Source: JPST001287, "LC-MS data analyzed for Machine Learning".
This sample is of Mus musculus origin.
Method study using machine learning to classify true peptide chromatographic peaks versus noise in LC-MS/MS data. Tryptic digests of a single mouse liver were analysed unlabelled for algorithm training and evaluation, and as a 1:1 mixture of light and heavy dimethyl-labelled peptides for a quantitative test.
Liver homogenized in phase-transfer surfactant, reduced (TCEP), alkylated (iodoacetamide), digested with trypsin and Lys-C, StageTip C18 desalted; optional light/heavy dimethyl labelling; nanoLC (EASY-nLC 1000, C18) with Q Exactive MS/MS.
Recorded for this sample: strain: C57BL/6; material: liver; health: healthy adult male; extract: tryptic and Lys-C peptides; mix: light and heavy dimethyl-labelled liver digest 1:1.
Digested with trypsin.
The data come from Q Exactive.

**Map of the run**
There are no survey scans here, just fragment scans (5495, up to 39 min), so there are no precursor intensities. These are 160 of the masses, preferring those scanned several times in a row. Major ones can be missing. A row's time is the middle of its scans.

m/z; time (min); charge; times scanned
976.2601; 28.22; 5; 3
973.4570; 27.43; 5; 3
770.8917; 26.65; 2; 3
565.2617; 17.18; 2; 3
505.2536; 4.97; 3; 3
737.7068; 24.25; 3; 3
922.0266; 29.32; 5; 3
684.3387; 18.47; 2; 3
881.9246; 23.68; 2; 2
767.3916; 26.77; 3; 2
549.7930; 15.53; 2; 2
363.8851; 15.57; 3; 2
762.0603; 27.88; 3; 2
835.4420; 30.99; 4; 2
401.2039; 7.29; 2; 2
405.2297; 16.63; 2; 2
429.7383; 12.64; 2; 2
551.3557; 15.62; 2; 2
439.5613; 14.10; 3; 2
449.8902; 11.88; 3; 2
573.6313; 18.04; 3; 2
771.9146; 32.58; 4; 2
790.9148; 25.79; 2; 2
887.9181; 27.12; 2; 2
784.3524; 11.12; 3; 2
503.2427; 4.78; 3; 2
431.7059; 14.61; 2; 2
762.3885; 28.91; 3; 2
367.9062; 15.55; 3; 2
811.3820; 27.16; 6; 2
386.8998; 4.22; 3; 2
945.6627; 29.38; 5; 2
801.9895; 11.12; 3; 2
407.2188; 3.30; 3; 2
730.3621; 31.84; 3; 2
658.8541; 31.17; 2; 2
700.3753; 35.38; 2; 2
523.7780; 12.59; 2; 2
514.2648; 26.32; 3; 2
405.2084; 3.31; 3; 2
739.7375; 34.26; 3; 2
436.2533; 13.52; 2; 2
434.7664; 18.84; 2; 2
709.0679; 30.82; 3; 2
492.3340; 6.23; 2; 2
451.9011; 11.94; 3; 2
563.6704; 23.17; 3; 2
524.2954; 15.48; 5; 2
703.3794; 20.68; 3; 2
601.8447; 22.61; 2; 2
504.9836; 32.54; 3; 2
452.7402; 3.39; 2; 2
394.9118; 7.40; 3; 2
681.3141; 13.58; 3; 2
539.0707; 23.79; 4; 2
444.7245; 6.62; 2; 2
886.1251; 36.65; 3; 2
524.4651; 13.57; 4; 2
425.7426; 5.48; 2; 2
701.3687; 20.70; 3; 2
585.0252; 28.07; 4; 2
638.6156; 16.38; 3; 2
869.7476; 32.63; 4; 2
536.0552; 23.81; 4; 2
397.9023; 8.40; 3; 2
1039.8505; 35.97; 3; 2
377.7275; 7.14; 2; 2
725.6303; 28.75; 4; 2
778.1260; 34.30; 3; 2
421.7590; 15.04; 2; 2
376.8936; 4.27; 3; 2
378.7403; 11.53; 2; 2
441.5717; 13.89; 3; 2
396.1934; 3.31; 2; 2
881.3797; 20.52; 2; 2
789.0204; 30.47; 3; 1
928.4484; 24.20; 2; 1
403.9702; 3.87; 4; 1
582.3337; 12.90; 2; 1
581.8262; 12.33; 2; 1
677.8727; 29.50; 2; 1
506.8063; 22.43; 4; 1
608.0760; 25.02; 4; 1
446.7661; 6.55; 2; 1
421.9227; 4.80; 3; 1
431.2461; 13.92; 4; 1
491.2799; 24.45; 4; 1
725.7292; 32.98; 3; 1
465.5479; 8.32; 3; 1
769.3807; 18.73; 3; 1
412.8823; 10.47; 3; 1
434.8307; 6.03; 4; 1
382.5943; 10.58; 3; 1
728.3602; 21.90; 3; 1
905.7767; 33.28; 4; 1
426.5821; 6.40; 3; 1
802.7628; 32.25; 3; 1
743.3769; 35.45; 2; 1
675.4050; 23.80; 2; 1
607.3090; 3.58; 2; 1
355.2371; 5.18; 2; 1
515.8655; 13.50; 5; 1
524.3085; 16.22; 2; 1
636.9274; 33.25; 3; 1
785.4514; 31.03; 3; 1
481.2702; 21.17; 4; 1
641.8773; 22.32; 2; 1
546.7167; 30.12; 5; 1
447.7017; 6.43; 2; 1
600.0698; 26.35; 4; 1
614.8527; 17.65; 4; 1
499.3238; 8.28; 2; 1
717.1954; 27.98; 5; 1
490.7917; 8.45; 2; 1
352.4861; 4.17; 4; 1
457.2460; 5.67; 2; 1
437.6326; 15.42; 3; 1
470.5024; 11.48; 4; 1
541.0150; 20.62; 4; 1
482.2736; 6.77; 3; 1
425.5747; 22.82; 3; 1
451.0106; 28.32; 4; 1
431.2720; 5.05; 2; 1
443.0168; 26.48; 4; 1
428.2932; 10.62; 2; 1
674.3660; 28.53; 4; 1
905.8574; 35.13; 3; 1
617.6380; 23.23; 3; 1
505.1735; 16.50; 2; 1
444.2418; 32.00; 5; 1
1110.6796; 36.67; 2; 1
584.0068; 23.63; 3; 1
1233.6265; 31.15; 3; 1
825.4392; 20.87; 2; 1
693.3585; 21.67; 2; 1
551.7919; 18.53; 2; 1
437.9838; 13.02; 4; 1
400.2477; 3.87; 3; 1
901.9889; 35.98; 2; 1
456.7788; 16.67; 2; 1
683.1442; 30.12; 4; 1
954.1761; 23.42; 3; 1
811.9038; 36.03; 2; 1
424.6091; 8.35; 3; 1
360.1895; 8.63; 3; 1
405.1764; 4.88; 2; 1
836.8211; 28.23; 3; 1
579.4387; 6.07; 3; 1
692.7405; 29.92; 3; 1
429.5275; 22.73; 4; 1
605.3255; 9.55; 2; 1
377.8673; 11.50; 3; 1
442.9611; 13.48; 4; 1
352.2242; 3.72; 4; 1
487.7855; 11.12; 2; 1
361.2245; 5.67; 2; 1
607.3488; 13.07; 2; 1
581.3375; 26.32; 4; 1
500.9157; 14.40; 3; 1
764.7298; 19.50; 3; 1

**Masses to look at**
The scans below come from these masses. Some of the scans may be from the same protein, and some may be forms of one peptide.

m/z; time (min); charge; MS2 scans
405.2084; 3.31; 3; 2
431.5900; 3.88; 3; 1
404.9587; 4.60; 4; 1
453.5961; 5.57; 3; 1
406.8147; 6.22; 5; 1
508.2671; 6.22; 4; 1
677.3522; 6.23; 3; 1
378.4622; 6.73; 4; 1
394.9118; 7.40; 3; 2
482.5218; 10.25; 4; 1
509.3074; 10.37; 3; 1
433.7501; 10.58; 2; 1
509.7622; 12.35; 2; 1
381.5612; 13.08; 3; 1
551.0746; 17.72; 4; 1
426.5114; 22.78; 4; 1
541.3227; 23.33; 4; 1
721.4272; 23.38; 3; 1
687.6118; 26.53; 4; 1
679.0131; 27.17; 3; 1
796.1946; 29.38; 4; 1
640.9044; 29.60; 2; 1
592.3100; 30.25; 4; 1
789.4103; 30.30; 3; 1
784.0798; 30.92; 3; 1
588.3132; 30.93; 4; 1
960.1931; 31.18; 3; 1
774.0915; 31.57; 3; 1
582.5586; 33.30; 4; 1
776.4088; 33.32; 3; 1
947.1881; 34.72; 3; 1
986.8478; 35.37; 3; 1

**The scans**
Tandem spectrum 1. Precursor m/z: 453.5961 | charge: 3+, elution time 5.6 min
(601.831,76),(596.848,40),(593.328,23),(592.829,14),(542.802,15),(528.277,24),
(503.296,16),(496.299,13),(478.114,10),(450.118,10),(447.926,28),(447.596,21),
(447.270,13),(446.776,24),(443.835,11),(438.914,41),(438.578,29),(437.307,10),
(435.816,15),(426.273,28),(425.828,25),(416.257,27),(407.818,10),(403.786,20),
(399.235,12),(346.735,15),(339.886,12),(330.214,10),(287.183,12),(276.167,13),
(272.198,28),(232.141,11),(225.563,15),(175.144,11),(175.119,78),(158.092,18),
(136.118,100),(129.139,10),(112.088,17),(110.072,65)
Sequence: K(+28.03)GANEATK(+28.03)TLNR
Reliability: 85%
Protein: NHP2-like protein 1 (Snu13, Q9D0T1)
Identified fragments: 112.088 -> immonium R-NH3; 129.139 -> a(1); 158.092 -> y(1)-NH3; 175.119 -> y(1); 330.214 -> y(5)(2+); 399.235 -> b(4); 416.257 -> y(7)(2+); 447.596 -> precursor-H2O(3+); 447.926 -> precursor-NH3(3+); 503.296 -> y(4); 528.277 -> b(5); 592.829 -> b(11)(2+); 601.831 -> y(11)(2+)

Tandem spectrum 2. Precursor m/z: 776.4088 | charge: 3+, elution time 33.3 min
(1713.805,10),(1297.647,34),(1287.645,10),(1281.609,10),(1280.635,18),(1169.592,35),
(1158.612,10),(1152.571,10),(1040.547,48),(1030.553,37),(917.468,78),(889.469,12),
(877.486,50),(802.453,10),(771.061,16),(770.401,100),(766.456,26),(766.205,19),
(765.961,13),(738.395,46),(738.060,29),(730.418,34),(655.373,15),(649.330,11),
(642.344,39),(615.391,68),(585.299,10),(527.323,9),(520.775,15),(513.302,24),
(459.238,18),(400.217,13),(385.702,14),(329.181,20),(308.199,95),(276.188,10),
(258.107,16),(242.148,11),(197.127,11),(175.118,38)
Sequence: DGK(+28.03)ALEQFLQEYFDGNLK(+28.03)R
Reliability: 85%
Protein: Protein disulfide-isomerase A3 (Pdia3, P27773)
Identified fragments: 175.118 -> y(1); 242.148 -> LQ internal; 258.107 -> EQ internal; 308.199 -> y(5)(2+); 329.181 -> b(3); 385.702 -> b(7)(2+); 400.217 -> b(4); 459.238 -> b(8)(2+); 513.302 -> b(5); 520.775 -> y(8)(2+); 585.299 -> y(9)(2+); 615.391 -> y(5); 642.344 -> b(6); 649.330 -> y(10)(2+); 730.418 -> y(6); 738.060 -> y(18)(3+); 738.395 -> y(18)(3+)+i; 770.401 -> b(7); 877.486 -> y(7); 889.469 -> a(8); 917.468 -> b(8); 1030.553 -> b(9); 1040.547 -> y(8); 1152.571 -> y(9)-NH3; 1158.612 -> b(10); 1169.592 -> y(9); 1287.645 -> b(11); 1297.647 -> y(10)

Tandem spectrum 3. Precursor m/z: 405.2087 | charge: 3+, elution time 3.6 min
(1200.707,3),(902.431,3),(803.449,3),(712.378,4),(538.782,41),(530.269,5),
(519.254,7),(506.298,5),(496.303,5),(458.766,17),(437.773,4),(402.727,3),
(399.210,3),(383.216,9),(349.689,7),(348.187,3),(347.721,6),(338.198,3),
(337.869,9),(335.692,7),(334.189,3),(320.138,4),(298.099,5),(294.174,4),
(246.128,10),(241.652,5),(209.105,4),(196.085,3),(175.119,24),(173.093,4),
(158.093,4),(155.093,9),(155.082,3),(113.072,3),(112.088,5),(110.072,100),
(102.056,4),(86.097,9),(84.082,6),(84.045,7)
Sequence: HC(+57.02)IQK(+28.03)SQER
Reliability: 90%
Protein: Argininosuccinate synthase (Ass1, P16460)
Identified fragments: 84.045 -> immonium E-H2O; 86.097 -> immonium L/I; 102.056 -> immonium E; 110.072 -> immonium H; 112.088 -> immonium R-NH3; 158.093 -> y(1)-NH3; 175.119 -> y(1); 298.099 -> b(2); 338.198 -> y(5)(2+); 348.187 -> b(5)(2+); 399.210 -> precursor-H2O(3+); 458.766 -> y(7)(2+); 519.254 -> y(4); 530.269 -> y(8)-NH3(2+); 538.782 -> y(8)(2+); 803.449 -> y(6)

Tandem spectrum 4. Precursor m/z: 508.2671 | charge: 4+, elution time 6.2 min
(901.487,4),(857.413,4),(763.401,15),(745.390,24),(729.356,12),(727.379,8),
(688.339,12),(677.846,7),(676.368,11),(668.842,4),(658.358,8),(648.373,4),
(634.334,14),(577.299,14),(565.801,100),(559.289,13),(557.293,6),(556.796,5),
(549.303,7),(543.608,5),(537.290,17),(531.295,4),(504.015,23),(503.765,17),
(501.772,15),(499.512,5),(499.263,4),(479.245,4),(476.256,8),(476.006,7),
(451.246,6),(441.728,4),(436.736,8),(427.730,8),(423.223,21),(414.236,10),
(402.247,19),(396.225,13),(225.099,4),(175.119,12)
Sequence: EGAK(+28.03)YVSHGATGK(+28.03)GNDQVR
Reliability: 85%
Protein: Argininosuccinate synthase (Ass1, P16460)
Identified fragments: 175.119 -> y(1); 225.099 -> SH internal; 396.225 -> b(4)-H2O; 402.247 -> y(3); 414.236 -> b(4); 423.223 -> y(12)(3+); 441.728 -> b(8)-H2O(2+); 451.246 -> y(8)(2+); 476.006 -> y(18)(4+); 476.256 -> y(18)(4+)+i; 479.245 -> b(9)(2+); 499.263 -> y(4)-H2O; 501.772 -> y(9)(2+); 503.765 -> precursor-H2O(4+); 504.015 -> precursor-NH3(4+); 537.290 -> y(10)(2+); 543.608 -> b(16)(3+); 549.303 -> a(5); 556.796 -> y(11)-H2O(2+); 557.293 -> y(11)-NH3(2+); 559.289 -> b(5)-H2O; 565.801 -> y(11)(2+); 577.299 -> b(5); 634.334 -> y(12)(2+); 648.373 -> a(6); 658.358 -> b(6)-H2O; 668.842 -> y(13)-H2O(2+); 676.368 -> b(6); 677.846 -> y(13)(2+); 688.339 -> y(6); 727.379 -> y(14)(2+); 745.390 -> b(7)-H2O; 763.401 -> b(7); 901.487 -> y(8)

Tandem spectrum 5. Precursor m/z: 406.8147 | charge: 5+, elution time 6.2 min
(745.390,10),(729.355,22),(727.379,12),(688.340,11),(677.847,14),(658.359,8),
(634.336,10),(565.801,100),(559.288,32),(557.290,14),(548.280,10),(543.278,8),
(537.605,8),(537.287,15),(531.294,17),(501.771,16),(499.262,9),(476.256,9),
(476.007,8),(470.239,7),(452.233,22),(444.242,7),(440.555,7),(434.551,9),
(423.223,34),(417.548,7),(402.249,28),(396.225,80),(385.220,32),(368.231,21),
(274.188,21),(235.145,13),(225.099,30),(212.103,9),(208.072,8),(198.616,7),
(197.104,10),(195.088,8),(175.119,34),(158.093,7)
The same neutral mass as scan 4, at another charge and at about the same time. Recurring here: scan 4's y(6), y(9)(2+), y(10)(2+), y(11)(2+), y(12)(2+), y(12)(3+), y(13)(2+) and y(14)(2+).
Sequence: EGAK(+28.03)YVSHGATGK(+28.03)GNDQVR
Reliability: 85%
Protein: Argininosuccinate synthase (Ass1, P16460)
Identified fragments: 158.093 -> y(1)-NH3; 175.119 -> y(1); 195.088 -> HG internal; 197.104 -> SH-CO internal; 198.616 -> b(4)-H2O(2+); 225.099 -> SH internal; 274.188 -> y(2); 385.220 -> y(3)-NH3; 396.225 -> b(4)-H2O; 402.249 -> y(3); 423.223 -> y(12)(3+); 452.233 -> y(13)(3+); 470.239 -> b(9)-H2O(2+); 499.262 -> y(4)-H2O; 501.771 -> y(9)(2+); 537.287 -> y(10)(2+); 557.290 -> y(11)-NH3(2+); 559.288 -> b(5)-H2O; 565.801 -> y(11)(2+); 634.336 -> y(12)(2+); 658.359 -> b(6)-H2O; 677.847 -> y(13)(2+); 688.340 -> y(6); 727.379 -> y(14)(2+); 745.390 -> b(7)-H2O

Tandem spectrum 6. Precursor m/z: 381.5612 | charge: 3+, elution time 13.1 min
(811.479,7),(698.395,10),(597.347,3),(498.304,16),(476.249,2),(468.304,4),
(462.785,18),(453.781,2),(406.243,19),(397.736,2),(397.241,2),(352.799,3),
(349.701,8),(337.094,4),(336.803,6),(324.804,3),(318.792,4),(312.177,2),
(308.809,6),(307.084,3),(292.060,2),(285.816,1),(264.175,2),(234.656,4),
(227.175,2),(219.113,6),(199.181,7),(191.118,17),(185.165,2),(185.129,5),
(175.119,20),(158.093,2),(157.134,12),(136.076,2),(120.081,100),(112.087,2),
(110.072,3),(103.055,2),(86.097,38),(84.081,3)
Sequence: FAILTEK(+28.03)HR
Reliability: 90%
Protein: Electron transfer flavoprotein-ubiquinone oxidoreductase, mitochondrial (Etfdh, Q921G7)
Identified fragments: 86.097 -> immonium L/I; 110.072 -> immonium H; 112.087 -> immonium R-NH3; 120.081 -> immonium F; 157.134 -> AI-CO internal; 158.093 -> y(1)-NH3; 175.119 -> y(1); 185.129 -> AI internal; 191.118 -> a(2); 199.181 -> IL-CO internal; 219.113 -> b(2); 227.175 -> IL internal; 234.656 -> y(3)(2+); 312.177 -> y(2); 349.701 -> y(5)(2+); 397.241 -> y(6)-H2O(2+); 406.243 -> y(6)(2+); 453.781 -> y(7)-H2O(2+); 462.785 -> y(7)(2+); 468.304 -> y(3); 498.304 -> y(8)(2+); 597.347 -> y(4); 698.395 -> y(5); 811.479 -> y(6)

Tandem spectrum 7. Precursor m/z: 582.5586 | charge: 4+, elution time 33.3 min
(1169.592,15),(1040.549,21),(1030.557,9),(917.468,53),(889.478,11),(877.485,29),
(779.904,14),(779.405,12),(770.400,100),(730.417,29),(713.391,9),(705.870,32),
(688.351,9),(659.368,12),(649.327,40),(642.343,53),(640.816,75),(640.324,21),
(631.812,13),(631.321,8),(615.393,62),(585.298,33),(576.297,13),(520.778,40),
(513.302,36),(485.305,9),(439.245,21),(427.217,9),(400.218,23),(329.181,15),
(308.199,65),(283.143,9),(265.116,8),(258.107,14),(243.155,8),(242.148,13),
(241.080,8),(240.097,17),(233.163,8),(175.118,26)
The same neutral mass as scan 2, at another charge and at about the same time. Shared peaks include that scan's y(5)(2+), y(6), y(7), y(8), y(8)(2+), y(9), y(9)(2+) and y(10)(2+).
Sequence: DGK(+28.03)ALEQFLQEYFDGNLK(+28.03)R
Reliability: 85%
Protein: Protein disulfide-isomerase A3 (Pdia3, P27773)
Identified fragments: 175.118 -> y(1); 240.097 -> EQ-H2O internal; 242.148 -> LQ internal; 258.107 -> EQ internal; 308.199 -> y(5)(2+); 329.181 -> b(3); 400.218 -> b(4); 439.245 -> y(7)(2+); 485.305 -> a(5); 513.302 -> b(5); 520.778 -> y(8)(2+); 576.297 -> y(9)-H2O(2+); 585.298 -> y(9)(2+); 615.393 -> y(5); 640.324 -> y(10)-H2O(2+); 640.816 -> y(10)-NH3(2+); 642.343 -> b(6); 649.327 -> y(10)(2+); 705.870 -> y(11)(2+); 713.391 -> y(6)-NH3; 730.417 -> y(6); 770.400 -> b(7); 779.405 -> y(12)(2+); 779.904 -> y(12)(2+)+i; 877.485 -> y(7); 889.478 -> a(8); 917.468 -> b(8); 1030.557 -> b(9); 1040.549 -> y(8); 1169.592 -> y(9)

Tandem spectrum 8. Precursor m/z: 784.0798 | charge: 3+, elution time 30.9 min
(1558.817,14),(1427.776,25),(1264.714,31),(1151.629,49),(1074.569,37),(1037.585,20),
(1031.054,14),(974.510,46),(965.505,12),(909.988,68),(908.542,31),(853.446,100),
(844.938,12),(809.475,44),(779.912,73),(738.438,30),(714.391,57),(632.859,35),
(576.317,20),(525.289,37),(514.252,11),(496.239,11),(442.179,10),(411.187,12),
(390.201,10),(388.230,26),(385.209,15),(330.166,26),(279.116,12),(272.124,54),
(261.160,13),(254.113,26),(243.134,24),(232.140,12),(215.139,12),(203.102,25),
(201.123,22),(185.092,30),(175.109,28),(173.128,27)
Sequence: TTSLELFMYLNEVAGK(+28.03)HGVGR
Reliability: 90%
Protein: Argininosuccinate synthase (Ass1, P16460)
Identified fragments: 173.128 -> SL-CO internal; 175.109 -> a(2); 185.092 -> b(2)-H2O; 201.123 -> SL internal; 203.102 -> b(2); 215.139 -> LE-CO internal; 232.140 -> y(2); 243.134 -> LE internal; 261.160 -> LF internal; 272.124 -> b(3)-H2O; 279.116 -> FM internal; 330.166 -> SLE internal; 385.209 -> b(4)-H2O; 388.230 -> y(4); 390.201 -> ELF internal; 442.179 -> FMY internal; 514.252 -> b(5)-H2O; 525.289 -> y(5); 576.317 -> y(11)(2+); 632.859 -> y(12)(2+); 714.391 -> y(13)(2+); 738.438 -> y(7); 779.912 -> y(14)(2+); 809.475 -> y(8); 844.938 -> y(15)-NH3(2+); 853.446 -> y(15)(2+); 908.542 -> y(9); 909.988 -> y(16)(2+); 965.505 -> y(17)-H2O(2+); 974.510 -> y(17)(2+); 1031.054 -> y(18)(2+); 1037.585 -> y(10); 1074.569 -> y(19)(2+); 1151.629 -> y(11); 1264.714 -> y(12); 1427.776 -> y(13); 1558.817 -> y(14)

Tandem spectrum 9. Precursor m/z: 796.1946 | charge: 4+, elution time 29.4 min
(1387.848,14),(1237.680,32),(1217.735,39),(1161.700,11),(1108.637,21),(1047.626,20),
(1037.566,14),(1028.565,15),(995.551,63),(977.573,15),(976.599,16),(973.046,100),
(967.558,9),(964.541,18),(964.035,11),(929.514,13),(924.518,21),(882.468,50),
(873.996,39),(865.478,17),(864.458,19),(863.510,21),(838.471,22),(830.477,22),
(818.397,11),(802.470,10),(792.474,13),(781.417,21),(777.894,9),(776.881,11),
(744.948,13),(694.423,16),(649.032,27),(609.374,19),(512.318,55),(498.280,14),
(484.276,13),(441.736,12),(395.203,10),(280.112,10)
Sequence: AGNLK(+28.03)PGDTIIEPTSGNTGIGLALAAAVK(+28.03)GYR
Reliability: 75%
Protein: Cystathionine beta-synthase (Cbs, Q91WT9), if the peptide is right
Identified fragments: 395.203 -> y(3); 441.736 -> b(9)(2+); 498.280 -> b(10)(2+); 512.318 -> b(5); 609.374 -> b(6); 649.032 -> y(20)(3+); 694.423 -> y(14)(2+); 744.948 -> y(15)(2+); 781.417 -> b(8); 792.474 -> y(7); 830.477 -> y(17)(2+); 863.510 -> y(8); 864.458 -> b(9)-H2O; 865.478 -> y(18)-NH3(2+); 873.996 -> y(18)(2+); 882.468 -> b(9); 924.518 -> y(19)(2+); 964.035 -> y(20)-H2O(2+); 964.541 -> y(20)-NH3(2+); 967.558 -> a(10); 973.046 -> y(20)(2+); 976.599 -> y(9); 995.551 -> b(10); 1028.565 -> y(21)-H2O(2+); 1037.566 -> y(21)(2+); 1047.626 -> y(10); 1108.637 -> b(11); 1217.735 -> y(12); 1237.680 -> b(12); 1387.848 -> y(14)

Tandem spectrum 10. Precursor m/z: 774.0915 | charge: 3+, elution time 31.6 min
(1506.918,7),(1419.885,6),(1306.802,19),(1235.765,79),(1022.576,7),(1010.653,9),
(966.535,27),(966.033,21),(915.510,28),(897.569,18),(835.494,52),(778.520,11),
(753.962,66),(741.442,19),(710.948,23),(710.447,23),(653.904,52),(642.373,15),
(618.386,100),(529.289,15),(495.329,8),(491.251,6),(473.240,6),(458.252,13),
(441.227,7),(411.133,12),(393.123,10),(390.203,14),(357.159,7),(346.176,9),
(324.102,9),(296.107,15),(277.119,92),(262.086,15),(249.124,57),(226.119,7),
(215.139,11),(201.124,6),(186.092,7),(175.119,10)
Sequence: FELTC(+57.02)YSLAPQIK(+28.03)VIAPWR
Reliability: 90%
Protein: Argininosuccinate synthase (Ass1, P16460)
Identified fragments: 175.119 -> y(1); 201.124 -> SL internal; 215.139 -> LT internal; 226.119 -> PQ internal; 249.124 -> a(2); 262.086 -> TC(+57.02) internal; 277.119 -> b(2); 296.107 -> C(+57.02)Y-CO internal; 324.102 -> C(+57.02)Y internal; 390.203 -> b(3); 393.123 -> C(+57.02)YS-H2O internal; 411.133 -> C(+57.02)YS internal; 441.227 -> y(3)-NH3; 458.252 -> y(3); 473.240 -> b(4)-H2O; 491.251 -> b(4); 495.329 -> PQIK(+28.03) internal; 529.289 -> y(4); 618.386 -> y(10)(2+); 642.373 -> y(5); 653.904 -> y(11)(2+); 710.447 -> y(12)(2+); 710.948 -> y(12)(2+)+i; 741.442 -> y(6); 753.962 -> y(13)(2+); 835.494 -> y(14)(2+); 897.569 -> y(7); 915.510 -> y(15)(2+); 966.033 -> y(16)(2+); 966.535 -> y(16)(2+)+i; 1010.653 -> y(8); 1022.576 -> y(17)(2+); 1235.765 -> y(10); 1306.802 -> y(11); 1419.885 -> y(12); 1506.918 -> y(13)

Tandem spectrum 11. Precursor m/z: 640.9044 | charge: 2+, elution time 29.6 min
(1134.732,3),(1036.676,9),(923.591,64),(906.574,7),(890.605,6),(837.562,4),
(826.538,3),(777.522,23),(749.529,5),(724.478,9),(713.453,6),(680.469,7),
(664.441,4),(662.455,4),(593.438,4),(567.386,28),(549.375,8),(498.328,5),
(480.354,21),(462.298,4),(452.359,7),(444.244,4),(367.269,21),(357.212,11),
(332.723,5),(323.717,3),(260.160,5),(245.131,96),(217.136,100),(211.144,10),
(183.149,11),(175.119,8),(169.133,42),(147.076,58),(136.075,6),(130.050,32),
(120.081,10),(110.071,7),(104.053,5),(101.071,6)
Sequence: IMIPLK(+28.03)ISPLQ
Reliability: 90%
Protein: Protein NipSnap homolog 1 (Nipsnap1, O55125)
Identified fragments: 101.071 -> immonium Q; 104.053 -> immonium M; 130.050 -> y(1)-NH3; 147.076 -> y(1); 183.149 -> IP-CO internal; 211.144 -> IP internal; 217.136 -> a(2); 245.131 -> b(2); 260.160 -> y(2); 357.212 -> y(3); 367.269 -> PLK(+28.03) internal; 444.244 -> y(4); 462.298 -> y(8)(2+); 480.354 -> IPLK(+28.03) internal; 567.386 -> PLK(+28.03)IS internal; 664.441 -> PLK(+28.03)ISP internal; 713.453 -> y(6); 724.478 -> b(6); 826.538 -> y(7); 837.562 -> b(7); 906.574 -> b(8)-H2O; 923.591 -> y(8); 1036.676 -> y(9); 1134.732 -> b(10)

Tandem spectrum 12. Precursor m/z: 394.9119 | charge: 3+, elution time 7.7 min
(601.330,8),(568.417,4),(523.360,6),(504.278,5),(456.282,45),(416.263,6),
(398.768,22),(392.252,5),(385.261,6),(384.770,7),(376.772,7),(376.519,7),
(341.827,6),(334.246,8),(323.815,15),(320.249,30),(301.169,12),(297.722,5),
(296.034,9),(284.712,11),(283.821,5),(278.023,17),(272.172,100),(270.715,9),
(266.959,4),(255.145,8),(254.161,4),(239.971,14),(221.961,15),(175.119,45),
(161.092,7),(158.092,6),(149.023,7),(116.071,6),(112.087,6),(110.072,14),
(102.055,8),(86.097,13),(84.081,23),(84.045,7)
Sequence: (+28.03)-KIK(+28.03)AAVEDPR
Reliability: 65%
Alternatives: K(+28.03)IK(+28.03)AAVEDPR (25%)
Protein: Dihydrolipoyllysine-residue succinyltransferase component of 2-oxoglutarate dehydrogenase complex, mitochondrial (Dlst, Q9D2G2)
Identified fragments under the best match: 84.045 -> immonium E-H2O; 84.081 -> immonium K-NH3; 86.097 -> immonium L/I; 102.055 -> immonium E; 112.087 -> immonium R-NH3; 158.092 -> y(1)-NH3; 175.119 -> y(1); 254.161 -> y(2)-H2O; 255.145 -> y(2)-NH3; 272.172 -> y(2); 284.712 -> b(5)(2+); 334.246 -> b(6)(2+); 398.768 -> b(7)(2+); 456.282 -> b(8)(2+); 568.417 -> b(5)

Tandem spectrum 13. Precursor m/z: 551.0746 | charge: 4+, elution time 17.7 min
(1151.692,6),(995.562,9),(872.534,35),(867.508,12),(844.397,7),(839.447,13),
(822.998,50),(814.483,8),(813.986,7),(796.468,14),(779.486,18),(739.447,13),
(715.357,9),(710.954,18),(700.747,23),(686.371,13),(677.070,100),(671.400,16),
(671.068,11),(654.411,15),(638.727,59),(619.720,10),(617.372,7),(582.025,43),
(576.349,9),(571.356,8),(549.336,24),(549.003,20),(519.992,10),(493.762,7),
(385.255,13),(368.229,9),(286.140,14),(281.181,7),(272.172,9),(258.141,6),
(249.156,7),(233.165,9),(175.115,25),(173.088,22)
Sequence: TADGIVSHLK(+28.03)K(+28.03)QAGPASVPLR
Reliability: 90%
Protein: Protein disulfide-isomerase A3 (Pdia3, P27773)
Identified fragments: 286.140 -> DGI internal; 368.229 -> y(3)-NH3; 385.255 -> y(3); 519.992 -> y(14)(3+); 549.003 -> y(15)(3+); 549.336 -> y(15)(3+)+i; 571.356 -> y(5); 576.349 -> y(11)(2+); 582.025 -> y(16)(3+); 619.720 -> y(17)(3+); 638.727 -> y(18)(3+); 654.411 -> y(12)(2+); 677.070 -> y(19)(3+); 700.747 -> y(20)(3+); 710.954 -> y(13)(2+); 739.447 -> y(7); 779.486 -> y(14)(2+); 796.468 -> y(8); 814.483 -> y(15)-NH3(2+); 822.998 -> y(15)(2+); 867.508 -> y(9); 872.534 -> y(16)(2+); 995.562 -> y(10); 1151.692 -> y(11)

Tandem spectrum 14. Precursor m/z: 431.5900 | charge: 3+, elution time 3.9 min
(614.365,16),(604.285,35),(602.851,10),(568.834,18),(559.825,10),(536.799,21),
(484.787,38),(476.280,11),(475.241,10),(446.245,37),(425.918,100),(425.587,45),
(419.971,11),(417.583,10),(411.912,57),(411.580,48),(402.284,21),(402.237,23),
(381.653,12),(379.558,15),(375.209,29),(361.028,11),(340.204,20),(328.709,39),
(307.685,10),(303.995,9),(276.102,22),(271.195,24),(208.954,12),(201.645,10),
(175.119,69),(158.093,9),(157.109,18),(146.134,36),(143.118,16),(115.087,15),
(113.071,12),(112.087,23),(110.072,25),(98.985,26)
Sequence: APRPTRPDK(+28.03)AR
Reliability: 40%
Protein: Large ribosomal subunit protein eL15 (Rpl15, Q9CZM2), if the peptide is right
Identified fragments: 112.087 -> immonium R-NH3; 157.109 -> y(1)-H2O; 158.093 -> y(1)-NH3; 175.119 -> y(1); 201.645 -> y(3)(2+); 307.685 -> y(5)(2+); 340.204 -> b(6)(2+); 402.284 -> y(3); 425.587 -> precursor-H2O(3+); 425.918 -> precursor-NH3(3+); 446.245 -> b(8)(2+); 484.787 -> y(8)(2+); 559.825 -> b(10)(2+); 602.851 -> y(10)-NH3(2+); 614.365 -> y(5)

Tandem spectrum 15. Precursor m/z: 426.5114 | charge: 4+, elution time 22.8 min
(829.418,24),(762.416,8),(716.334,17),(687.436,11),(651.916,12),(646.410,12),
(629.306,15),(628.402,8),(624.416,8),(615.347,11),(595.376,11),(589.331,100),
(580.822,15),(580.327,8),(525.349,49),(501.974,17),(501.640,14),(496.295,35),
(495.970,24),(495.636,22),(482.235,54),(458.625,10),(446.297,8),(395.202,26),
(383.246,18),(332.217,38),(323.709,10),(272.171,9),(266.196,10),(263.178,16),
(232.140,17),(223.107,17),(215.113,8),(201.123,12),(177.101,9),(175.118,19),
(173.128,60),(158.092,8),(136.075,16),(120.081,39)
Sequence: TVEALYK(+28.03)FVVPK(+28.03)PR
Reliability: 85%
Protein: Solute carrier family 25 member 3 (Slc25a3, Q8VEM8)
Identified fragments: 120.081 -> immonium F; 136.075 -> immonium Y; 158.092 -> y(1)-NH3; 173.128 -> a(2); 175.118 -> y(1); 201.123 -> b(2); 263.178 -> y(4)(2+); 272.171 -> y(2); 458.625 -> y(11)(3+); 501.640 -> y(12)(3+); 501.974 -> y(12)(3+)+i; 525.349 -> y(4); 595.376 -> y(9)(2+); 624.416 -> y(5); 651.916 -> y(10)(2+); 687.436 -> y(11)(2+)

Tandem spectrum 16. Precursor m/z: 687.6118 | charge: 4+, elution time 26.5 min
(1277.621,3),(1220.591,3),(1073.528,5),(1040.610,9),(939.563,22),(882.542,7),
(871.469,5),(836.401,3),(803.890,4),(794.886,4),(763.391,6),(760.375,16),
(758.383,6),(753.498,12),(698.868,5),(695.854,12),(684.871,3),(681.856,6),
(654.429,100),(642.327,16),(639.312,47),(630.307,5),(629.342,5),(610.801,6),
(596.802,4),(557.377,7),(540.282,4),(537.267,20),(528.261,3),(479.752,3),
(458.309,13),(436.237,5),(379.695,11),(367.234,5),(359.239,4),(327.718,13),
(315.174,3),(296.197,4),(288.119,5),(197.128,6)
Sequence: (+28.03)-KTFSHELSDFGLESTTGEVPVVAIR
Reliability: 45%
Alternatives: K(+28.03)TFSHELSDFGLESTTGEVPVVAIR (40%)
Protein: Protein disulfide-isomerase A3 (Pdia3, P27773)
Identified fragments under the best match: 197.128 -> VP internal; 288.119 -> TGE internal; 296.197 -> VPV internal; 315.174 -> b(5)(2+); 327.718 -> y(6)(2+); 359.239 -> y(3); 367.234 -> PVVA internal; 379.695 -> b(6)(2+); 436.237 -> b(7)(2+); 458.309 -> y(4); 479.752 -> b(8)(2+); 528.261 -> b(9)-H2O(2+); 537.267 -> b(9)(2+); 557.377 -> y(5); 610.801 -> b(10)(2+); 629.342 -> b(5); 630.307 -> b(11)-H2O(2+); 639.312 -> b(11)(2+); 654.429 -> y(6); 695.854 -> b(12)(2+); 753.498 -> y(7); 758.383 -> b(6); 760.375 -> b(13)(2+); 794.886 -> b(14)-H2O(2+); 803.890 -> b(14)(2+); 871.469 -> b(7); 882.542 -> y(8); 939.563 -> y(9); 1040.610 -> y(10); 1073.528 -> b(9); 1220.591 -> b(10); 1277.621 -> b(11)

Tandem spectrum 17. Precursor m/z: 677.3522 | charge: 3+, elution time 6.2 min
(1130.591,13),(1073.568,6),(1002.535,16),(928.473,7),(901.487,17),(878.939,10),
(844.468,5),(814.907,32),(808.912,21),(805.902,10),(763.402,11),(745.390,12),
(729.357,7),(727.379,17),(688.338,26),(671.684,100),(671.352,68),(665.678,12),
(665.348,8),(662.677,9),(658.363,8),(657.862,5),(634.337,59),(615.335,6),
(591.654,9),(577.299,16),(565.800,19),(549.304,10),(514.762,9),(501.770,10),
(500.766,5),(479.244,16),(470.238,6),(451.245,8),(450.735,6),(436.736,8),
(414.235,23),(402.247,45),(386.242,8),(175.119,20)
The same neutral mass as scan 5, at another charge and at about the same time. The peaks in common include scan 5's y(1), y(3), y(6), y(9)(2+), y(11)(2+) and y(14)(2+).
Sequence: EGAK(+28.03)YVSHGATGK(+28.03)GNDQVR
Reliability: 85%
Protein: Argininosuccinate synthase (Ass1, P16460)
Identified fragments: 175.119 -> y(1); 386.242 -> a(4); 402.247 -> y(3); 414.235 -> b(4); 450.735 -> b(8)(2+); 451.245 -> y(8)(2+); 470.238 -> b(9)-H2O(2+); 479.244 -> b(9)(2+); 501.770 -> y(9)(2+); 514.762 -> b(10)(2+); 549.304 -> a(5); 565.800 -> y(11)(2+); 577.299 -> b(5); 591.654 -> y(16)(3+); 615.335 -> y(17)(3+); 634.337 -> y(18)(3+); 658.363 -> b(6)-H2O; 671.352 -> precursor-H2O(3+); 671.684 -> precursor-NH3(3+); 688.338 -> y(6); 727.379 -> y(14)(2+); 745.390 -> b(7)-H2O; 763.402 -> b(7); 805.902 -> b(16)-H2O(2+); 808.912 -> y(15)(2+); 814.907 -> b(16)(2+); 844.468 -> y(7); 878.939 -> b(17)(2+); 901.487 -> y(8); 928.473 -> b(18)(2+); 1002.535 -> y(9); 1073.568 -> y(10); 1130.591 -> y(11)

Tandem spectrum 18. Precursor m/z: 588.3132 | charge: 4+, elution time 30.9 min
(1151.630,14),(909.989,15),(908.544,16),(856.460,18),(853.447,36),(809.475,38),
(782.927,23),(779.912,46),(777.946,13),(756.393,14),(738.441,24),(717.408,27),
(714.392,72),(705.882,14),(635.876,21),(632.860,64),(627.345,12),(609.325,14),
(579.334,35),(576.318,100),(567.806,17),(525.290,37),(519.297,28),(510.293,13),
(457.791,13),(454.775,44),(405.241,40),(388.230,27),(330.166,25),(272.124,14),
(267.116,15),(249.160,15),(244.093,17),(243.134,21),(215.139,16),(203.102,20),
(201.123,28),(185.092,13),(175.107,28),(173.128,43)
Same neutral mass as scan 8, at another charge and at about the same time. Recurring here: that scan's y(9), y(11), y(11)(2+), y(12)(2+), y(13)(2+), y(14)(2+), y(15)(2+) and y(16)(2+).
Sequence: TTSLELFMYLNEVAGK(+28.03)HGVGR
Reliability: 85%
Protein: Argininosuccinate synthase (Ass1, P16460)
Identified fragments: 173.128 -> SL-CO internal; 175.107 -> a(2); 185.092 -> b(2)-H2O; 201.123 -> SL internal; 203.102 -> b(2); 215.139 -> LE-CO internal; 243.134 -> LE internal; 244.093 -> NE internal; 272.124 -> b(3)-H2O; 330.166 -> SLE internal; 388.230 -> y(4); 405.241 -> y(8)(2+); 454.775 -> y(9)(2+); 510.293 -> y(10)-H2O(2+); 519.297 -> y(10)(2+); 525.290 -> y(5); 567.806 -> y(11)-NH3(2+); 576.318 -> y(11)(2+); 632.860 -> y(12)(2+); 705.882 -> y(13)-NH3(2+); 714.392 -> y(13)(2+); 738.441 -> y(7); 779.912 -> y(14)(2+); 809.475 -> y(8); 853.447 -> y(15)(2+); 908.544 -> y(9); 909.989 -> y(16)(2+); 1151.630 -> y(11)

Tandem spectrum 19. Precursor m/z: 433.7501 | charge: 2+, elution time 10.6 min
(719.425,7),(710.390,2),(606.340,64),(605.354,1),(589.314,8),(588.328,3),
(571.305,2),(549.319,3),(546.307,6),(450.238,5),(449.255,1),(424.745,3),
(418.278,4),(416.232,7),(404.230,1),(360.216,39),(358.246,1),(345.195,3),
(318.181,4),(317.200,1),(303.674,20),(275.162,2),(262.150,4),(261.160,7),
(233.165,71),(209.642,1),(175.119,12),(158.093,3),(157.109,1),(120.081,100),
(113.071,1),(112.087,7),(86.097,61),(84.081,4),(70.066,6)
Sequence: FIGMK(+28.03)SR
Reliability: 90%
Protein: Argininosuccinate synthase (Ass1, P16460)
Identified fragments: 86.097 -> immonium L/I; 112.087 -> immonium R-NH3; 120.081 -> immonium F; 157.109 -> y(1)-H2O; 158.093 -> y(1)-NH3; 175.119 -> y(1); 233.165 -> a(2); 261.160 -> b(2); 262.150 -> y(2); 275.162 -> y(4)(2+); 303.674 -> y(5)(2+); 318.181 -> b(3); 345.195 -> GMK(+28.03) internal; 360.216 -> y(6)(2+); 418.278 -> y(3); 424.745 -> precursor-H2O(2+); 549.319 -> y(4); 588.328 -> b(5)-NH3; 589.314 -> y(5)-NH3; 605.354 -> b(5); 606.340 -> y(5); 719.425 -> y(6)

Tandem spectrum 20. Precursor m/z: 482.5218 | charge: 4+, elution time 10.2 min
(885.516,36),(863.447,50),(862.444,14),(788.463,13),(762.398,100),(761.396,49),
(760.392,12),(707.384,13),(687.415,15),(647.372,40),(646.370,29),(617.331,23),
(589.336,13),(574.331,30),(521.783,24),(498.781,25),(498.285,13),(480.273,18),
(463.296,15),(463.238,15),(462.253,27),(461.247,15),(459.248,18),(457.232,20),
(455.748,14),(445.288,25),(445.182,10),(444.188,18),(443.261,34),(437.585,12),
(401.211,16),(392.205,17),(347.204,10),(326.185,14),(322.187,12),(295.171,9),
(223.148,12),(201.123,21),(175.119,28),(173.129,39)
Sequence: WK(+28.03)HHPSIQPTLEGGK(+28.03)R
Reliability: 85%
Protein: Electron transfer flavoprotein-ubiquinone oxidoreductase, mitochondrial (Etfdh, Q921G7)
Identified fragments: 173.129 -> SI-CO internal; 175.119 -> y(1); 201.123 -> SI internal; 223.148 -> y(4)(2+); 326.185 -> b(2)-NH3; 392.205 -> b(6)-H2O(2+); 401.211 -> b(6)(2+); 437.585 -> y(12)(3+); 443.261 -> y(8)(2+); 445.288 -> y(4); 480.273 -> b(3); 498.285 -> y(9)-H2O(2+); 498.781 -> y(9)-NH3(2+); 521.783 -> b(8)(2+); 574.331 -> y(5); 589.336 -> a(4); 617.331 -> b(4); 687.415 -> y(6); 761.396 -> b(13)-H2O(2+); 788.463 -> y(7); 885.516 -> y(8)

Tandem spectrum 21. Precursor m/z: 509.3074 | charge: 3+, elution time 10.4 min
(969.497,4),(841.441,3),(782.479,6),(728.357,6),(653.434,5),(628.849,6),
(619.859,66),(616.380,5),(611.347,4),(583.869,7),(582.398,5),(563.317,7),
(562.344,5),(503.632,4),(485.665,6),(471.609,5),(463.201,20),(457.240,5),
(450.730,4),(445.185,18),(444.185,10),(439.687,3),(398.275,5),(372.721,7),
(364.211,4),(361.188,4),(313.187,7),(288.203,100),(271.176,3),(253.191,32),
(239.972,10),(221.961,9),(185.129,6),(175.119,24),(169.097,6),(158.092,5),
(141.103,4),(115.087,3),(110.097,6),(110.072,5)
Sequence: LK(+28.03)QLAAEQGK(+28.03)DIR
Reliability: 90%
Protein: Electron transfer flavoprotein-ubiquinone oxidoreductase, mitochondrial (Etfdh, Q921G7)
Identified fragments: 158.092 -> y(1)-NH3; 175.119 -> y(1); 185.129 -> LA internal; 253.191 -> b(2)-NH3; 271.176 -> y(2)-NH3; 288.203 -> y(2); 313.187 -> QLA internal; 364.211 -> y(6)-NH3(2+); 372.721 -> y(6)(2+); 398.275 -> b(3); 457.240 -> QGK(+28.03)D internal; 471.609 -> y(12)(3+); 503.632 -> precursor-NH3(3+); 562.344 -> b(10)(2+); 582.398 -> b(5); 611.347 -> b(11)-NH3(2+); 616.380 -> y(5); 619.859 -> b(11)(2+); 628.849 -> y(11)(2+); 653.434 -> b(6); 782.479 -> b(7)

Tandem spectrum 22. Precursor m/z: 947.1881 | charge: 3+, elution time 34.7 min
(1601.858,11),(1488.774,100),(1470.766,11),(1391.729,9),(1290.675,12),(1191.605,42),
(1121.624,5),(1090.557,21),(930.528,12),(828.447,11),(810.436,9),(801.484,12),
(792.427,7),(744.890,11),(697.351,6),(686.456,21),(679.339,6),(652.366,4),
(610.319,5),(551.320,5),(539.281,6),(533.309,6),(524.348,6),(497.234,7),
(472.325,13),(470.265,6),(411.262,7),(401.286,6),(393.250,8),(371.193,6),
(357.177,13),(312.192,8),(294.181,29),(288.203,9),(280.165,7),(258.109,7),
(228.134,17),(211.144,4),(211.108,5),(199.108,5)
Sequence: VQELSLSAPLTVLPTVTC(+57.02)EDTIAILR
Reliability: 99%
Protein: Cystathionine beta-synthase (Cbs, Q91WT9)
Identified fragments: 199.108 -> PT internal; 211.108 -> b(2)-NH3; 211.144 -> PL internal; 228.134 -> b(2); 258.109 -> QE internal; 288.203 -> y(2); 294.181 -> PLT-H2O internal; 312.192 -> PLT internal; 357.177 -> b(3); 371.193 -> QEL internal; 401.286 -> y(3); 411.262 -> PLTV internal; 470.265 -> b(4); 472.325 -> y(4); 524.348 -> PLTVL internal; 539.281 -> b(5)-H2O; 652.366 -> b(6)-H2O; 686.456 -> y(6); 744.890 -> y(13)(2+); 792.427 -> y(14)-H2O(2+); 801.484 -> y(7); 810.436 -> b(8)-H2O; 828.447 -> b(8); 930.528 -> y(8); 1090.557 -> y(9); 1121.624 -> b(11)-H2O; 1191.605 -> y(10); 1290.675 -> y(11); 1391.729 -> y(12); 1470.766 -> y(13)-H2O; 1488.774 -> y(13); 1601.858 -> y(14)

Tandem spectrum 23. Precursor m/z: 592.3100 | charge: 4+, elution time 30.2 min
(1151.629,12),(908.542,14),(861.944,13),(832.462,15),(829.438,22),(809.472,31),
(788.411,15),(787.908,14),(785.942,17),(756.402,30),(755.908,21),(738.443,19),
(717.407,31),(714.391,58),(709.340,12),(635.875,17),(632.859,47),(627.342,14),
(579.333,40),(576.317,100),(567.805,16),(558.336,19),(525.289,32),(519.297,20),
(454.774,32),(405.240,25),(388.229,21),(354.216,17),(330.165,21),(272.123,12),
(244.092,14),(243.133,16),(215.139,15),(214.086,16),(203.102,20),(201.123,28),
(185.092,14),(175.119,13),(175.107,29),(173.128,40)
Compared with scan 18, the neutral mass is about 15.99 Da heavier. Recurring here: that scan's y(8)(2+), y(9), y(9)(2+), y(10)(2+), y(11), y(11)(2+), y(12)(2+) and y(13)(2+). Moved by the same mass, divided by the ion's charge: that scan's y(14)(2+) to 787.908.
Sequence: TTSLELFM(+15.99)YLNEVAGK(+28.03)HGVGR
Reliability: 85%
Protein: Argininosuccinate synthase (Ass1, P16460)
Identified fragments: 173.128 -> SL-CO internal; 175.107 -> a(2); 175.119 -> y(1); 185.092 -> b(2)-H2O; 201.123 -> SL internal; 203.102 -> b(2); 215.139 -> LE-CO internal; 243.133 -> LE internal; 244.092 -> NE internal; 272.123 -> b(3)-H2O; 330.165 -> SLE internal; 388.229 -> y(4); 405.240 -> y(8)(2+); 454.774 -> y(9)(2+); 519.297 -> y(10)(2+); 525.289 -> y(5); 567.805 -> y(11)-NH3(2+); 576.317 -> y(11)(2+); 632.859 -> y(12)(2+); 714.391 -> y(13)(2+); 738.443 -> y(7); 755.908 -> y(14)-CH4SO(2+); 787.908 -> y(14)(2+); 788.411 -> y(14)(2+)+i; 809.472 -> y(8); 908.542 -> y(9); 1151.629 -> y(11)

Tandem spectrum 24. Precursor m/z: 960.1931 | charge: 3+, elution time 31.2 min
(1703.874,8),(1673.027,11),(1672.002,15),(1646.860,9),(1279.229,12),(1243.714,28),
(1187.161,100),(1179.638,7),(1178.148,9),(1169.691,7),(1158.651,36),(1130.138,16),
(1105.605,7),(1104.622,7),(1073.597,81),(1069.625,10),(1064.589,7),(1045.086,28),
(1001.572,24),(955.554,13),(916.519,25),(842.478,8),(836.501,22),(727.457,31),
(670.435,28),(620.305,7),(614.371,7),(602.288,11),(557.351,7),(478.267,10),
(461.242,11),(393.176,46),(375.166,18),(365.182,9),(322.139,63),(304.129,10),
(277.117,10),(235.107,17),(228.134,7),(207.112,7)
Sequence: SKM(+15.99)LSGIGGC(+119.00)VLGVIFLGLGLFIRHR
Reliability: 30%
Protein: H-2 class II histocompatibility antigen, A-D beta chain (H2-Ab1, P01921) (or a close relative), if the peptide is right
Identified fragments: 228.134 -> GIG internal; 620.305 -> b(6); 1045.086 -> y(18)(2+); 1073.597 -> y(19)(2+); 1130.138 -> y(20)(2+); 1158.651 -> y(21)(2+)

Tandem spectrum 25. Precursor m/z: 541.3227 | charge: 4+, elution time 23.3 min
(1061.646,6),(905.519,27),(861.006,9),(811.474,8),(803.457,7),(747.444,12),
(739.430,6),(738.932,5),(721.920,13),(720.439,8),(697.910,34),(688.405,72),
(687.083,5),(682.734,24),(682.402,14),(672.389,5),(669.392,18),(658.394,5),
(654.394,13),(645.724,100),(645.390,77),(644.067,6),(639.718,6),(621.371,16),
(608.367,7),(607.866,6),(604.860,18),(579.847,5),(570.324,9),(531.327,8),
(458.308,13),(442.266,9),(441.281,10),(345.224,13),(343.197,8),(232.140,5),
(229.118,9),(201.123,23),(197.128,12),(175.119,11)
Sequence: VEGK(+28.03)VQVSVFK(+28.03)GQVYILGR
Reliability: 85%
Protein: Argininosuccinate synthase (Ass1, P16460)
Identified fragments: 175.119 -> y(1); 201.123 -> a(2); 229.118 -> b(2); 232.140 -> y(2); 343.197 -> EGK(+28.03) internal; 345.224 -> y(3); 441.281 -> y(4)-NH3; 442.266 -> b(4); 458.308 -> y(4); 531.327 -> y(9)(2+); 604.860 -> y(10)(2+); 621.371 -> y(5); 645.390 -> y(17)(3+); 645.724 -> y(17)(3+)+i; 654.394 -> y(11)(2+); 669.392 -> b(6); 688.405 -> y(18)(3+); 697.910 -> y(12)(2+); 720.439 -> y(6); 721.920 -> b(13)(2+); 738.932 -> y(13)-NH3(2+); 739.430 -> y(13)-NH3(2+)+i; 747.444 -> y(13)(2+); 811.474 -> y(14)(2+); 861.006 -> y(15)(2+); 905.519 -> y(8); 1061.646 -> y(9)

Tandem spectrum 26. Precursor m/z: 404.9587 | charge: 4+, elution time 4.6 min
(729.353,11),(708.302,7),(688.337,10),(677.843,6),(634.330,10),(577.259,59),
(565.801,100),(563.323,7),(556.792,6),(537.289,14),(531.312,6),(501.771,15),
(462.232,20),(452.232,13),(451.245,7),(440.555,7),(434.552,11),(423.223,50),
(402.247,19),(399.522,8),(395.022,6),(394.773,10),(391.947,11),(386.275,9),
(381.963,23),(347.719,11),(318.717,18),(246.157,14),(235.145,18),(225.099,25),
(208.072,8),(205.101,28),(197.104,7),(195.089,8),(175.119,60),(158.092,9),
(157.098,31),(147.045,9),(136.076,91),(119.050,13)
Relative to scan 17, this peptide measures about 413.23 Da lighter. Shared peaks include scan 17's y(1), y(3), y(6), y(8)(2+), y(9)(2+) and y(11)(2+).
Sequence: YVSHGATGK(+28.03)GNDQVR
Reliability: 85%
Protein: Argininosuccinate synthase (Ass1, P16460)
Identified fragments: 136.076 -> immonium Y; 158.092 -> y(1)-NH3; 175.119 -> y(1); 195.089 -> HG internal; 197.104 -> SH-CO internal; 225.099 -> SH internal; 235.145 -> a(2); 402.247 -> y(3); 423.223 -> y(12)(3+); 451.245 -> y(8)(2+); 452.232 -> y(13)(3+); 501.771 -> y(9)(2+); 537.289 -> y(10)(2+); 556.792 -> y(11)-H2O(2+); 565.801 -> y(11)(2+); 634.330 -> y(12)(2+); 677.843 -> y(13)(2+); 688.337 -> y(6)

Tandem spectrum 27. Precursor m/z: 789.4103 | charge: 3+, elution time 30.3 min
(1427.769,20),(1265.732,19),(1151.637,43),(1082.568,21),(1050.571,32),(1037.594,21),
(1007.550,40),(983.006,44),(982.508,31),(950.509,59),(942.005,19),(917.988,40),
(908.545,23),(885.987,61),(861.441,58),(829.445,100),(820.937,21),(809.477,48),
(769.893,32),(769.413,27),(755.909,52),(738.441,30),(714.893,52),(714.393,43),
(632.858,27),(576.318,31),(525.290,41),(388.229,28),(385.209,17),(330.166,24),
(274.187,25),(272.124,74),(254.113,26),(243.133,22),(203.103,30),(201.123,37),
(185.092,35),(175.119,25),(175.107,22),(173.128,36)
Same neutral mass as scan 23, at another charge and at about the same time. Recurring here: scan 23's y(5), y(7), y(8), y(9), y(11), y(11)(2+), y(12)(2+) and y(13)(2+).
Sequence: TTSLELFM(+15.99)YLNEVAGK(+28.03)HGVGR
Reliability: 90%
Protein: Argininosuccinate synthase (Ass1, P16460)
Identified fragments: 173.128 -> SL-CO internal; 175.107 -> a(2); 175.119 -> y(1); 185.092 -> b(2)-H2O; 201.123 -> SL internal; 203.103 -> b(2); 243.133 -> LE internal; 272.124 -> b(3)-H2O; 330.166 -> SLE internal; 385.209 -> b(4)-H2O; 388.229 -> y(4); 525.290 -> y(5); 576.318 -> y(11)(2+); 632.858 -> y(12)(2+); 714.393 -> y(13)(2+); 714.893 -> y(13)(2+)+i; 738.441 -> y(7); 809.477 -> y(8); 829.445 -> y(15)-CH4SO(2+); 861.441 -> y(15)(2+); 885.987 -> y(16)-CH4SO(2+); 908.545 -> y(9); 917.988 -> y(16)(2+); 950.509 -> y(17)-CH4SO(2+); 982.508 -> y(17)(2+); 983.006 -> y(17)(2+)+i; 1037.594 -> y(10); 1050.571 -> y(19)-CH4SO(2+); 1082.568 -> y(19)(2+); 1151.637 -> y(11); 1427.769 -> y(13)

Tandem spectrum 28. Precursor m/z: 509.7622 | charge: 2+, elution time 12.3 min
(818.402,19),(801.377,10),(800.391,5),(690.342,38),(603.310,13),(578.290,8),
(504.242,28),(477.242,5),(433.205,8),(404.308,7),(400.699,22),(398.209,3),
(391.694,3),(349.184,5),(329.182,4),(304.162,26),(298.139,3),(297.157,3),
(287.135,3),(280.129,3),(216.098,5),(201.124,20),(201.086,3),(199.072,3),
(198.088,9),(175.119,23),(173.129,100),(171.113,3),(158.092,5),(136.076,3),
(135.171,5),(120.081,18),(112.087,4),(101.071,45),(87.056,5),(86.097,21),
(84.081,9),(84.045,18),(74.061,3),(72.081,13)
Sequence: SLQSVAEER
Reliability: 99%
Protein: Large ribosomal subunit protein eL15 (Rpl15, Q9CZM2)
Identified fragments: 72.081 -> immonium V; 84.045 -> immonium E-H2O; 86.097 -> immonium L/I; 101.071 -> immonium Q; 112.087 -> immonium R-NH3; 158.092 -> y(1)-NH3; 171.113 -> VA internal; 173.129 -> a(2); 175.119 -> y(1); 198.088 -> QS-H2O internal; 201.086 -> AE internal; 201.124 -> b(2); 216.098 -> QS internal; 287.135 -> y(2)-NH3; 304.162 -> y(2); 329.182 -> b(3); 400.699 -> y(7)-H2O(2+); 433.205 -> y(3); 504.242 -> y(4); 603.310 -> y(5); 690.342 -> y(6); 800.391 -> y(7)-H2O; 801.377 -> y(7)-NH3; 818.402 -> y(7)

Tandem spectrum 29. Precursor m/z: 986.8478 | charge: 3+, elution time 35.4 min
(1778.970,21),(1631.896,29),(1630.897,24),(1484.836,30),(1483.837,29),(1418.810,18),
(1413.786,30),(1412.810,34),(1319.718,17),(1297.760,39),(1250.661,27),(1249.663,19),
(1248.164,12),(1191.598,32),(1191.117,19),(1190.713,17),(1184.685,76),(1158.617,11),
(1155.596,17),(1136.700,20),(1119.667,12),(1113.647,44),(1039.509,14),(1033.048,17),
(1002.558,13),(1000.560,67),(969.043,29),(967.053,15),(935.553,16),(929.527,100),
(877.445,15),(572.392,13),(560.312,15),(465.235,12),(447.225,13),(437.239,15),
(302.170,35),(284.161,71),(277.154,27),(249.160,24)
Sequence: TSLYLASSASAEFFADIALAPMEAAK(+28.03)VR
Reliability: 85%
Protein: Solute carrier family 25 member 3 (Slc25a3, Q8VEM8)
Identified fragments: 249.160 -> LY-CO internal; 277.154 -> LY internal; 284.161 -> b(3)-H2O; 302.170 -> b(3); 437.239 -> a(4); 447.225 -> b(4)-H2O; 465.235 -> b(4); 560.312 -> b(5)-H2O; 572.392 -> y(5); 929.527 -> y(8); 1000.560 -> y(9); 1033.048 -> y(19)(2+); 1113.647 -> y(10); 1155.596 -> y(22)(2+); 1184.685 -> y(11); 1191.117 -> y(23)(2+); 1297.760 -> y(12); 1412.810 -> y(13); 1483.837 -> y(14); 1484.836 -> y(14)+i; 1630.897 -> y(15); 1631.896 -> y(15)+i

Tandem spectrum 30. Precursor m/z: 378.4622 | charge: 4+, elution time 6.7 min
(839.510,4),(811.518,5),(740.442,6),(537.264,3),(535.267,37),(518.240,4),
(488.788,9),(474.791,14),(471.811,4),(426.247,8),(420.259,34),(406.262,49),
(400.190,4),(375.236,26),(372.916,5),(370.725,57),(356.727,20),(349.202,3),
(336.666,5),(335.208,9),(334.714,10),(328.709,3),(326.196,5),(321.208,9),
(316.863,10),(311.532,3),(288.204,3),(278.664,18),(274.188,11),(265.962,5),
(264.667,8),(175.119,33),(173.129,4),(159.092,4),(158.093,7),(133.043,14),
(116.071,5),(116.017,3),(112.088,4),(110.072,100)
Sequence: RNEK(+28.03)IAVHC(+57.02)TVR
Reliability: 90%
Protein: Large ribosomal subunit protein uL5 (Rpl11, Q9CXW4)
Identified fragments: 110.072 -> immonium H; 112.088 -> immonium R-NH3; 133.043 -> immonium C(cam); 158.093 -> y(1)-NH3; 175.119 -> y(1); 274.188 -> y(2); 278.664 -> b(4)(2+); 326.196 -> b(8)(3+); 335.208 -> b(5)(2+); 336.666 -> y(5)(2+); 370.725 -> b(6)(2+); 375.236 -> y(3); 420.259 -> b(7)(2+); 488.788 -> b(8)(2+); 518.240 -> y(4)-NH3; 535.267 -> y(4); 740.442 -> b(6); 811.518 -> a(7); 839.510 -> b(7)

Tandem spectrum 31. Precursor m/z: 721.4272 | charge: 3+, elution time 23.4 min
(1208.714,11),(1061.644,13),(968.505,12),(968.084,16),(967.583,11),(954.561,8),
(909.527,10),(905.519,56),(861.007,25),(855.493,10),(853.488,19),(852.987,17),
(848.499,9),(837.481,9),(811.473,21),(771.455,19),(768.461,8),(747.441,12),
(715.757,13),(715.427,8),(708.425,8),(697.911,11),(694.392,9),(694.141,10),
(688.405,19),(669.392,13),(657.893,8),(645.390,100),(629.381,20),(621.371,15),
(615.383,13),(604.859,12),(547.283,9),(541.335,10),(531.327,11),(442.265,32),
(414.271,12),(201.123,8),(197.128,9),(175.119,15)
Same neutral mass as scan 25, at another charge and at about the same time. Shared peaks include scan 25's y(9)(2+), y(10)(2+), y(12)(2+), y(13)(2+), y(14)(2+), y(15)(2+), y(17)(3+) and y(18)(3+).
Sequence: VEGK(+28.03)VQVSVFK(+28.03)GQVYILGR
Reliability: 85%
Protein: Argininosuccinate synthase (Ass1, P16460)
Identified fragments: 175.119 -> y(1); 201.123 -> a(2); 414.271 -> a(4); 442.265 -> b(4); 531.327 -> y(9)(2+); 541.335 -> b(5); 604.859 -> y(10)(2+); 621.371 -> y(5); 629.381 -> b(11)(2+); 645.390 -> y(17)(3+); 657.893 -> b(12)(2+); 669.392 -> b(6); 688.405 -> y(18)(3+); 697.911 -> y(12)(2+); 715.427 -> precursor-H2O(3+); 715.757 -> precursor-NH3(3+); 747.441 -> y(13)(2+); 768.461 -> b(7); 771.455 -> b(14)(2+); 811.473 -> y(14)(2+); 837.481 -> b(8)-H2O; 848.499 -> y(7); 852.987 -> b(15)(2+); 853.488 -> b(15)(2+)+i; 855.493 -> b(8); 861.007 -> y(15)(2+); 905.519 -> y(8); 909.527 -> b(16)(2+); 954.561 -> b(9); 967.583 -> y(17)(2+); 968.084 -> y(17)(2+)+i; 1061.644 -> y(9); 1208.714 -> y(10)

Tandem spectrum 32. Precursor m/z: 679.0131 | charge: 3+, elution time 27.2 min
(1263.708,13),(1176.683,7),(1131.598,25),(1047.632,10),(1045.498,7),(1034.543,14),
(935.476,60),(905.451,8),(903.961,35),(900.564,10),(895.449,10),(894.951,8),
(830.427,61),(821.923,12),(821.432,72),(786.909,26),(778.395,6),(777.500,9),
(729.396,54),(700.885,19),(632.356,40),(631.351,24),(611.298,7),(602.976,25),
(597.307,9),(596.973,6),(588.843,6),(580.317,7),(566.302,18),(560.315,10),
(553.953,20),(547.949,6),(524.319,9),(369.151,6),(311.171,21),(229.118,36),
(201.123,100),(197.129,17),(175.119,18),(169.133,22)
Sequence: DLFSDGHSEFLK(+28.03)AASNLR
Reliability: 90%
Protein: Protein disulfide-isomerase A3 (Pdia3, P27773)
Identified fragments: 175.119 -> y(1); 201.123 -> a(2); 229.118 -> b(2); 524.319 -> y(9)(2+); 553.953 -> y(15)(3+); 560.315 -> y(5); 588.843 -> y(10)(2+); 602.976 -> y(16)(3+); 631.351 -> y(6); 632.356 -> y(11)(2+); 700.885 -> y(12)(2+); 729.396 -> y(13)(2+); 778.395 -> y(14)-NH3(2+); 786.909 -> y(14)(2+); 830.427 -> y(15)(2+); 894.951 -> y(16)-H2O(2+); 895.449 -> y(16)-NH3(2+); 900.564 -> y(8); 903.961 -> y(16)(2+); 1047.632 -> y(9); 1176.683 -> y(10); 1263.708 -> y(11)

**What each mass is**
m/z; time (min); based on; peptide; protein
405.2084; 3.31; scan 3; HC(+57.02)IQK(+28.03)SQER; Ass1
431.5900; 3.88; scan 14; APRPTRPDK(+28.03)AR (only a guess); Rpl15, if the peptide is right
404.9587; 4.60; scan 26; YVSHGATGK(+28.03)GNDQVR; Ass1
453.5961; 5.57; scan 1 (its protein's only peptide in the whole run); K(+28.03)GANEATK(+28.03)TLNR; Snu13 (rests on one peptide)
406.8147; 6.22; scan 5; EGAK(+28.03)YVSHGATGK(+28.03)GNDQVR; Ass1
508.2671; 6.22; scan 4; EGAK(+28.03)YVSHGATGK(+28.03)GNDQVR; Ass1
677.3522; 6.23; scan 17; EGAK(+28.03)YVSHGATGK(+28.03)GNDQVR; Ass1
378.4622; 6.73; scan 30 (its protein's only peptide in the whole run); RNEK(+28.03)IAVHC(+57.02)TVR; Rpl11 (rests on one peptide)
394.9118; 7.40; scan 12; (+28.03)-KIK(+28.03)AAVEDPR (site uncertain); Dlst
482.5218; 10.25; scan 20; WK(+28.03)HHPSIQPTLEGGK(+28.03)R; Etfdh
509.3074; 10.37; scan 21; LK(+28.03)QLAAEQGK(+28.03)DIR; Etfdh
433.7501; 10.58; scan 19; FIGMK(+28.03)SR; Ass1
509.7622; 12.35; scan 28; SLQSVAEER; Rpl15
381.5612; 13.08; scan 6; FAILTEK(+28.03)HR; Etfdh
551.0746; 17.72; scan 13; TADGIVSHLK(+28.03)K(+28.03)QAGPASVPLR; Pdia3
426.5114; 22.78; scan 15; TVEALYK(+28.03)FVVPK(+28.03)PR; Slc25a3
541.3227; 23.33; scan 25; VEGK(+28.03)VQVSVFK(+28.03)GQVYILGR; Ass1
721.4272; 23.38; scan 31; VEGK(+28.03)VQVSVFK(+28.03)GQVYILGR; Ass1
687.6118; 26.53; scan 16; (+28.03)-KTFSHELSDFGLESTTGEVPVVAIR (site uncertain); Pdia3
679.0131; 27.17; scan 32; DLFSDGHSEFLK(+28.03)AASNLR; Pdia3
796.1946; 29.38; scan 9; AGNLK(+28.03)PGDTIIEPTSGNTGIGLALAAAVK(+28.03)GYR (uncertain); Cbs, if the peptide is right
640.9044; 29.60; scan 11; IMIPLK(+28.03)ISPLQ; Nipsnap1
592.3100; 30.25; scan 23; TTSLELFM(+15.99)YLNEVAGK(+28.03)HGVGR; Ass1
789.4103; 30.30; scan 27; TTSLELFM(+15.99)YLNEVAGK(+28.03)HGVGR; Ass1
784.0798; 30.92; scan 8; TTSLELFMYLNEVAGK(+28.03)HGVGR; Ass1
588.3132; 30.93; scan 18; TTSLELFMYLNEVAGK(+28.03)HGVGR; Ass1
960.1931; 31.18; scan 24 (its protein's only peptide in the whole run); SKM(+15.99)LSGIGGC(+119.00)VLGVIFLGLGLFIRHR (only a guess); H2-Ab1 (or a close relative), if the peptide is right (rests on one peptide)
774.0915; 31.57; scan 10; FELTC(+57.02)YSLAPQIK(+28.03)VIAPWR; Ass1
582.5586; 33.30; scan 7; DGK(+28.03)ALEQFLQEYFDGNLK(+28.03)R; Pdia3
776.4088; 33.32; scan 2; DGK(+28.03)ALEQFLQEYFDGNLK(+28.03)R; Pdia3
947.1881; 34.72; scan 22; VQELSLSAPLTVLPTVTC(+57.02)EDTIAILR; Cbs
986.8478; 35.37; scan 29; TSLYLASSASAEFFADIALAPMEAAK(+28.03)VR; Slc25a3

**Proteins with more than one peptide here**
- Scans 2, 7, 13, 16 and 32: 4 peptides of Protein disulfide-isomerase A3 (Pdia3, P27773). These scans cover residues 120-140, 162-179, 305-329 and 345-363 of its 505 residues.
- Scans 3, 4, 5, 8, 10, 17, 18, 19, 23, 25, 26, 27 and 31: 7 peptides of Argininosuccinate synthase (Ass1, P16460). These scans cover residues 109-146, 245-265, 273-279 and 336-363 of its 412 residues.
- Scans 6, 20 and 21: 3 peptides of Electron transfer flavoprotein-ubiquinone oxidoreductase, mitochondrial (Etfdh, Q921G7). These scans cover residues 86-98, 146-154 and 342-357 of its 616 residues.
- Scans 15 and 29: 2 peptides of Solute carrier family 25 member 3 (Slc25a3, Q8VEM8). These scans cover residues 157-184 and 236-249 of its 357 residues.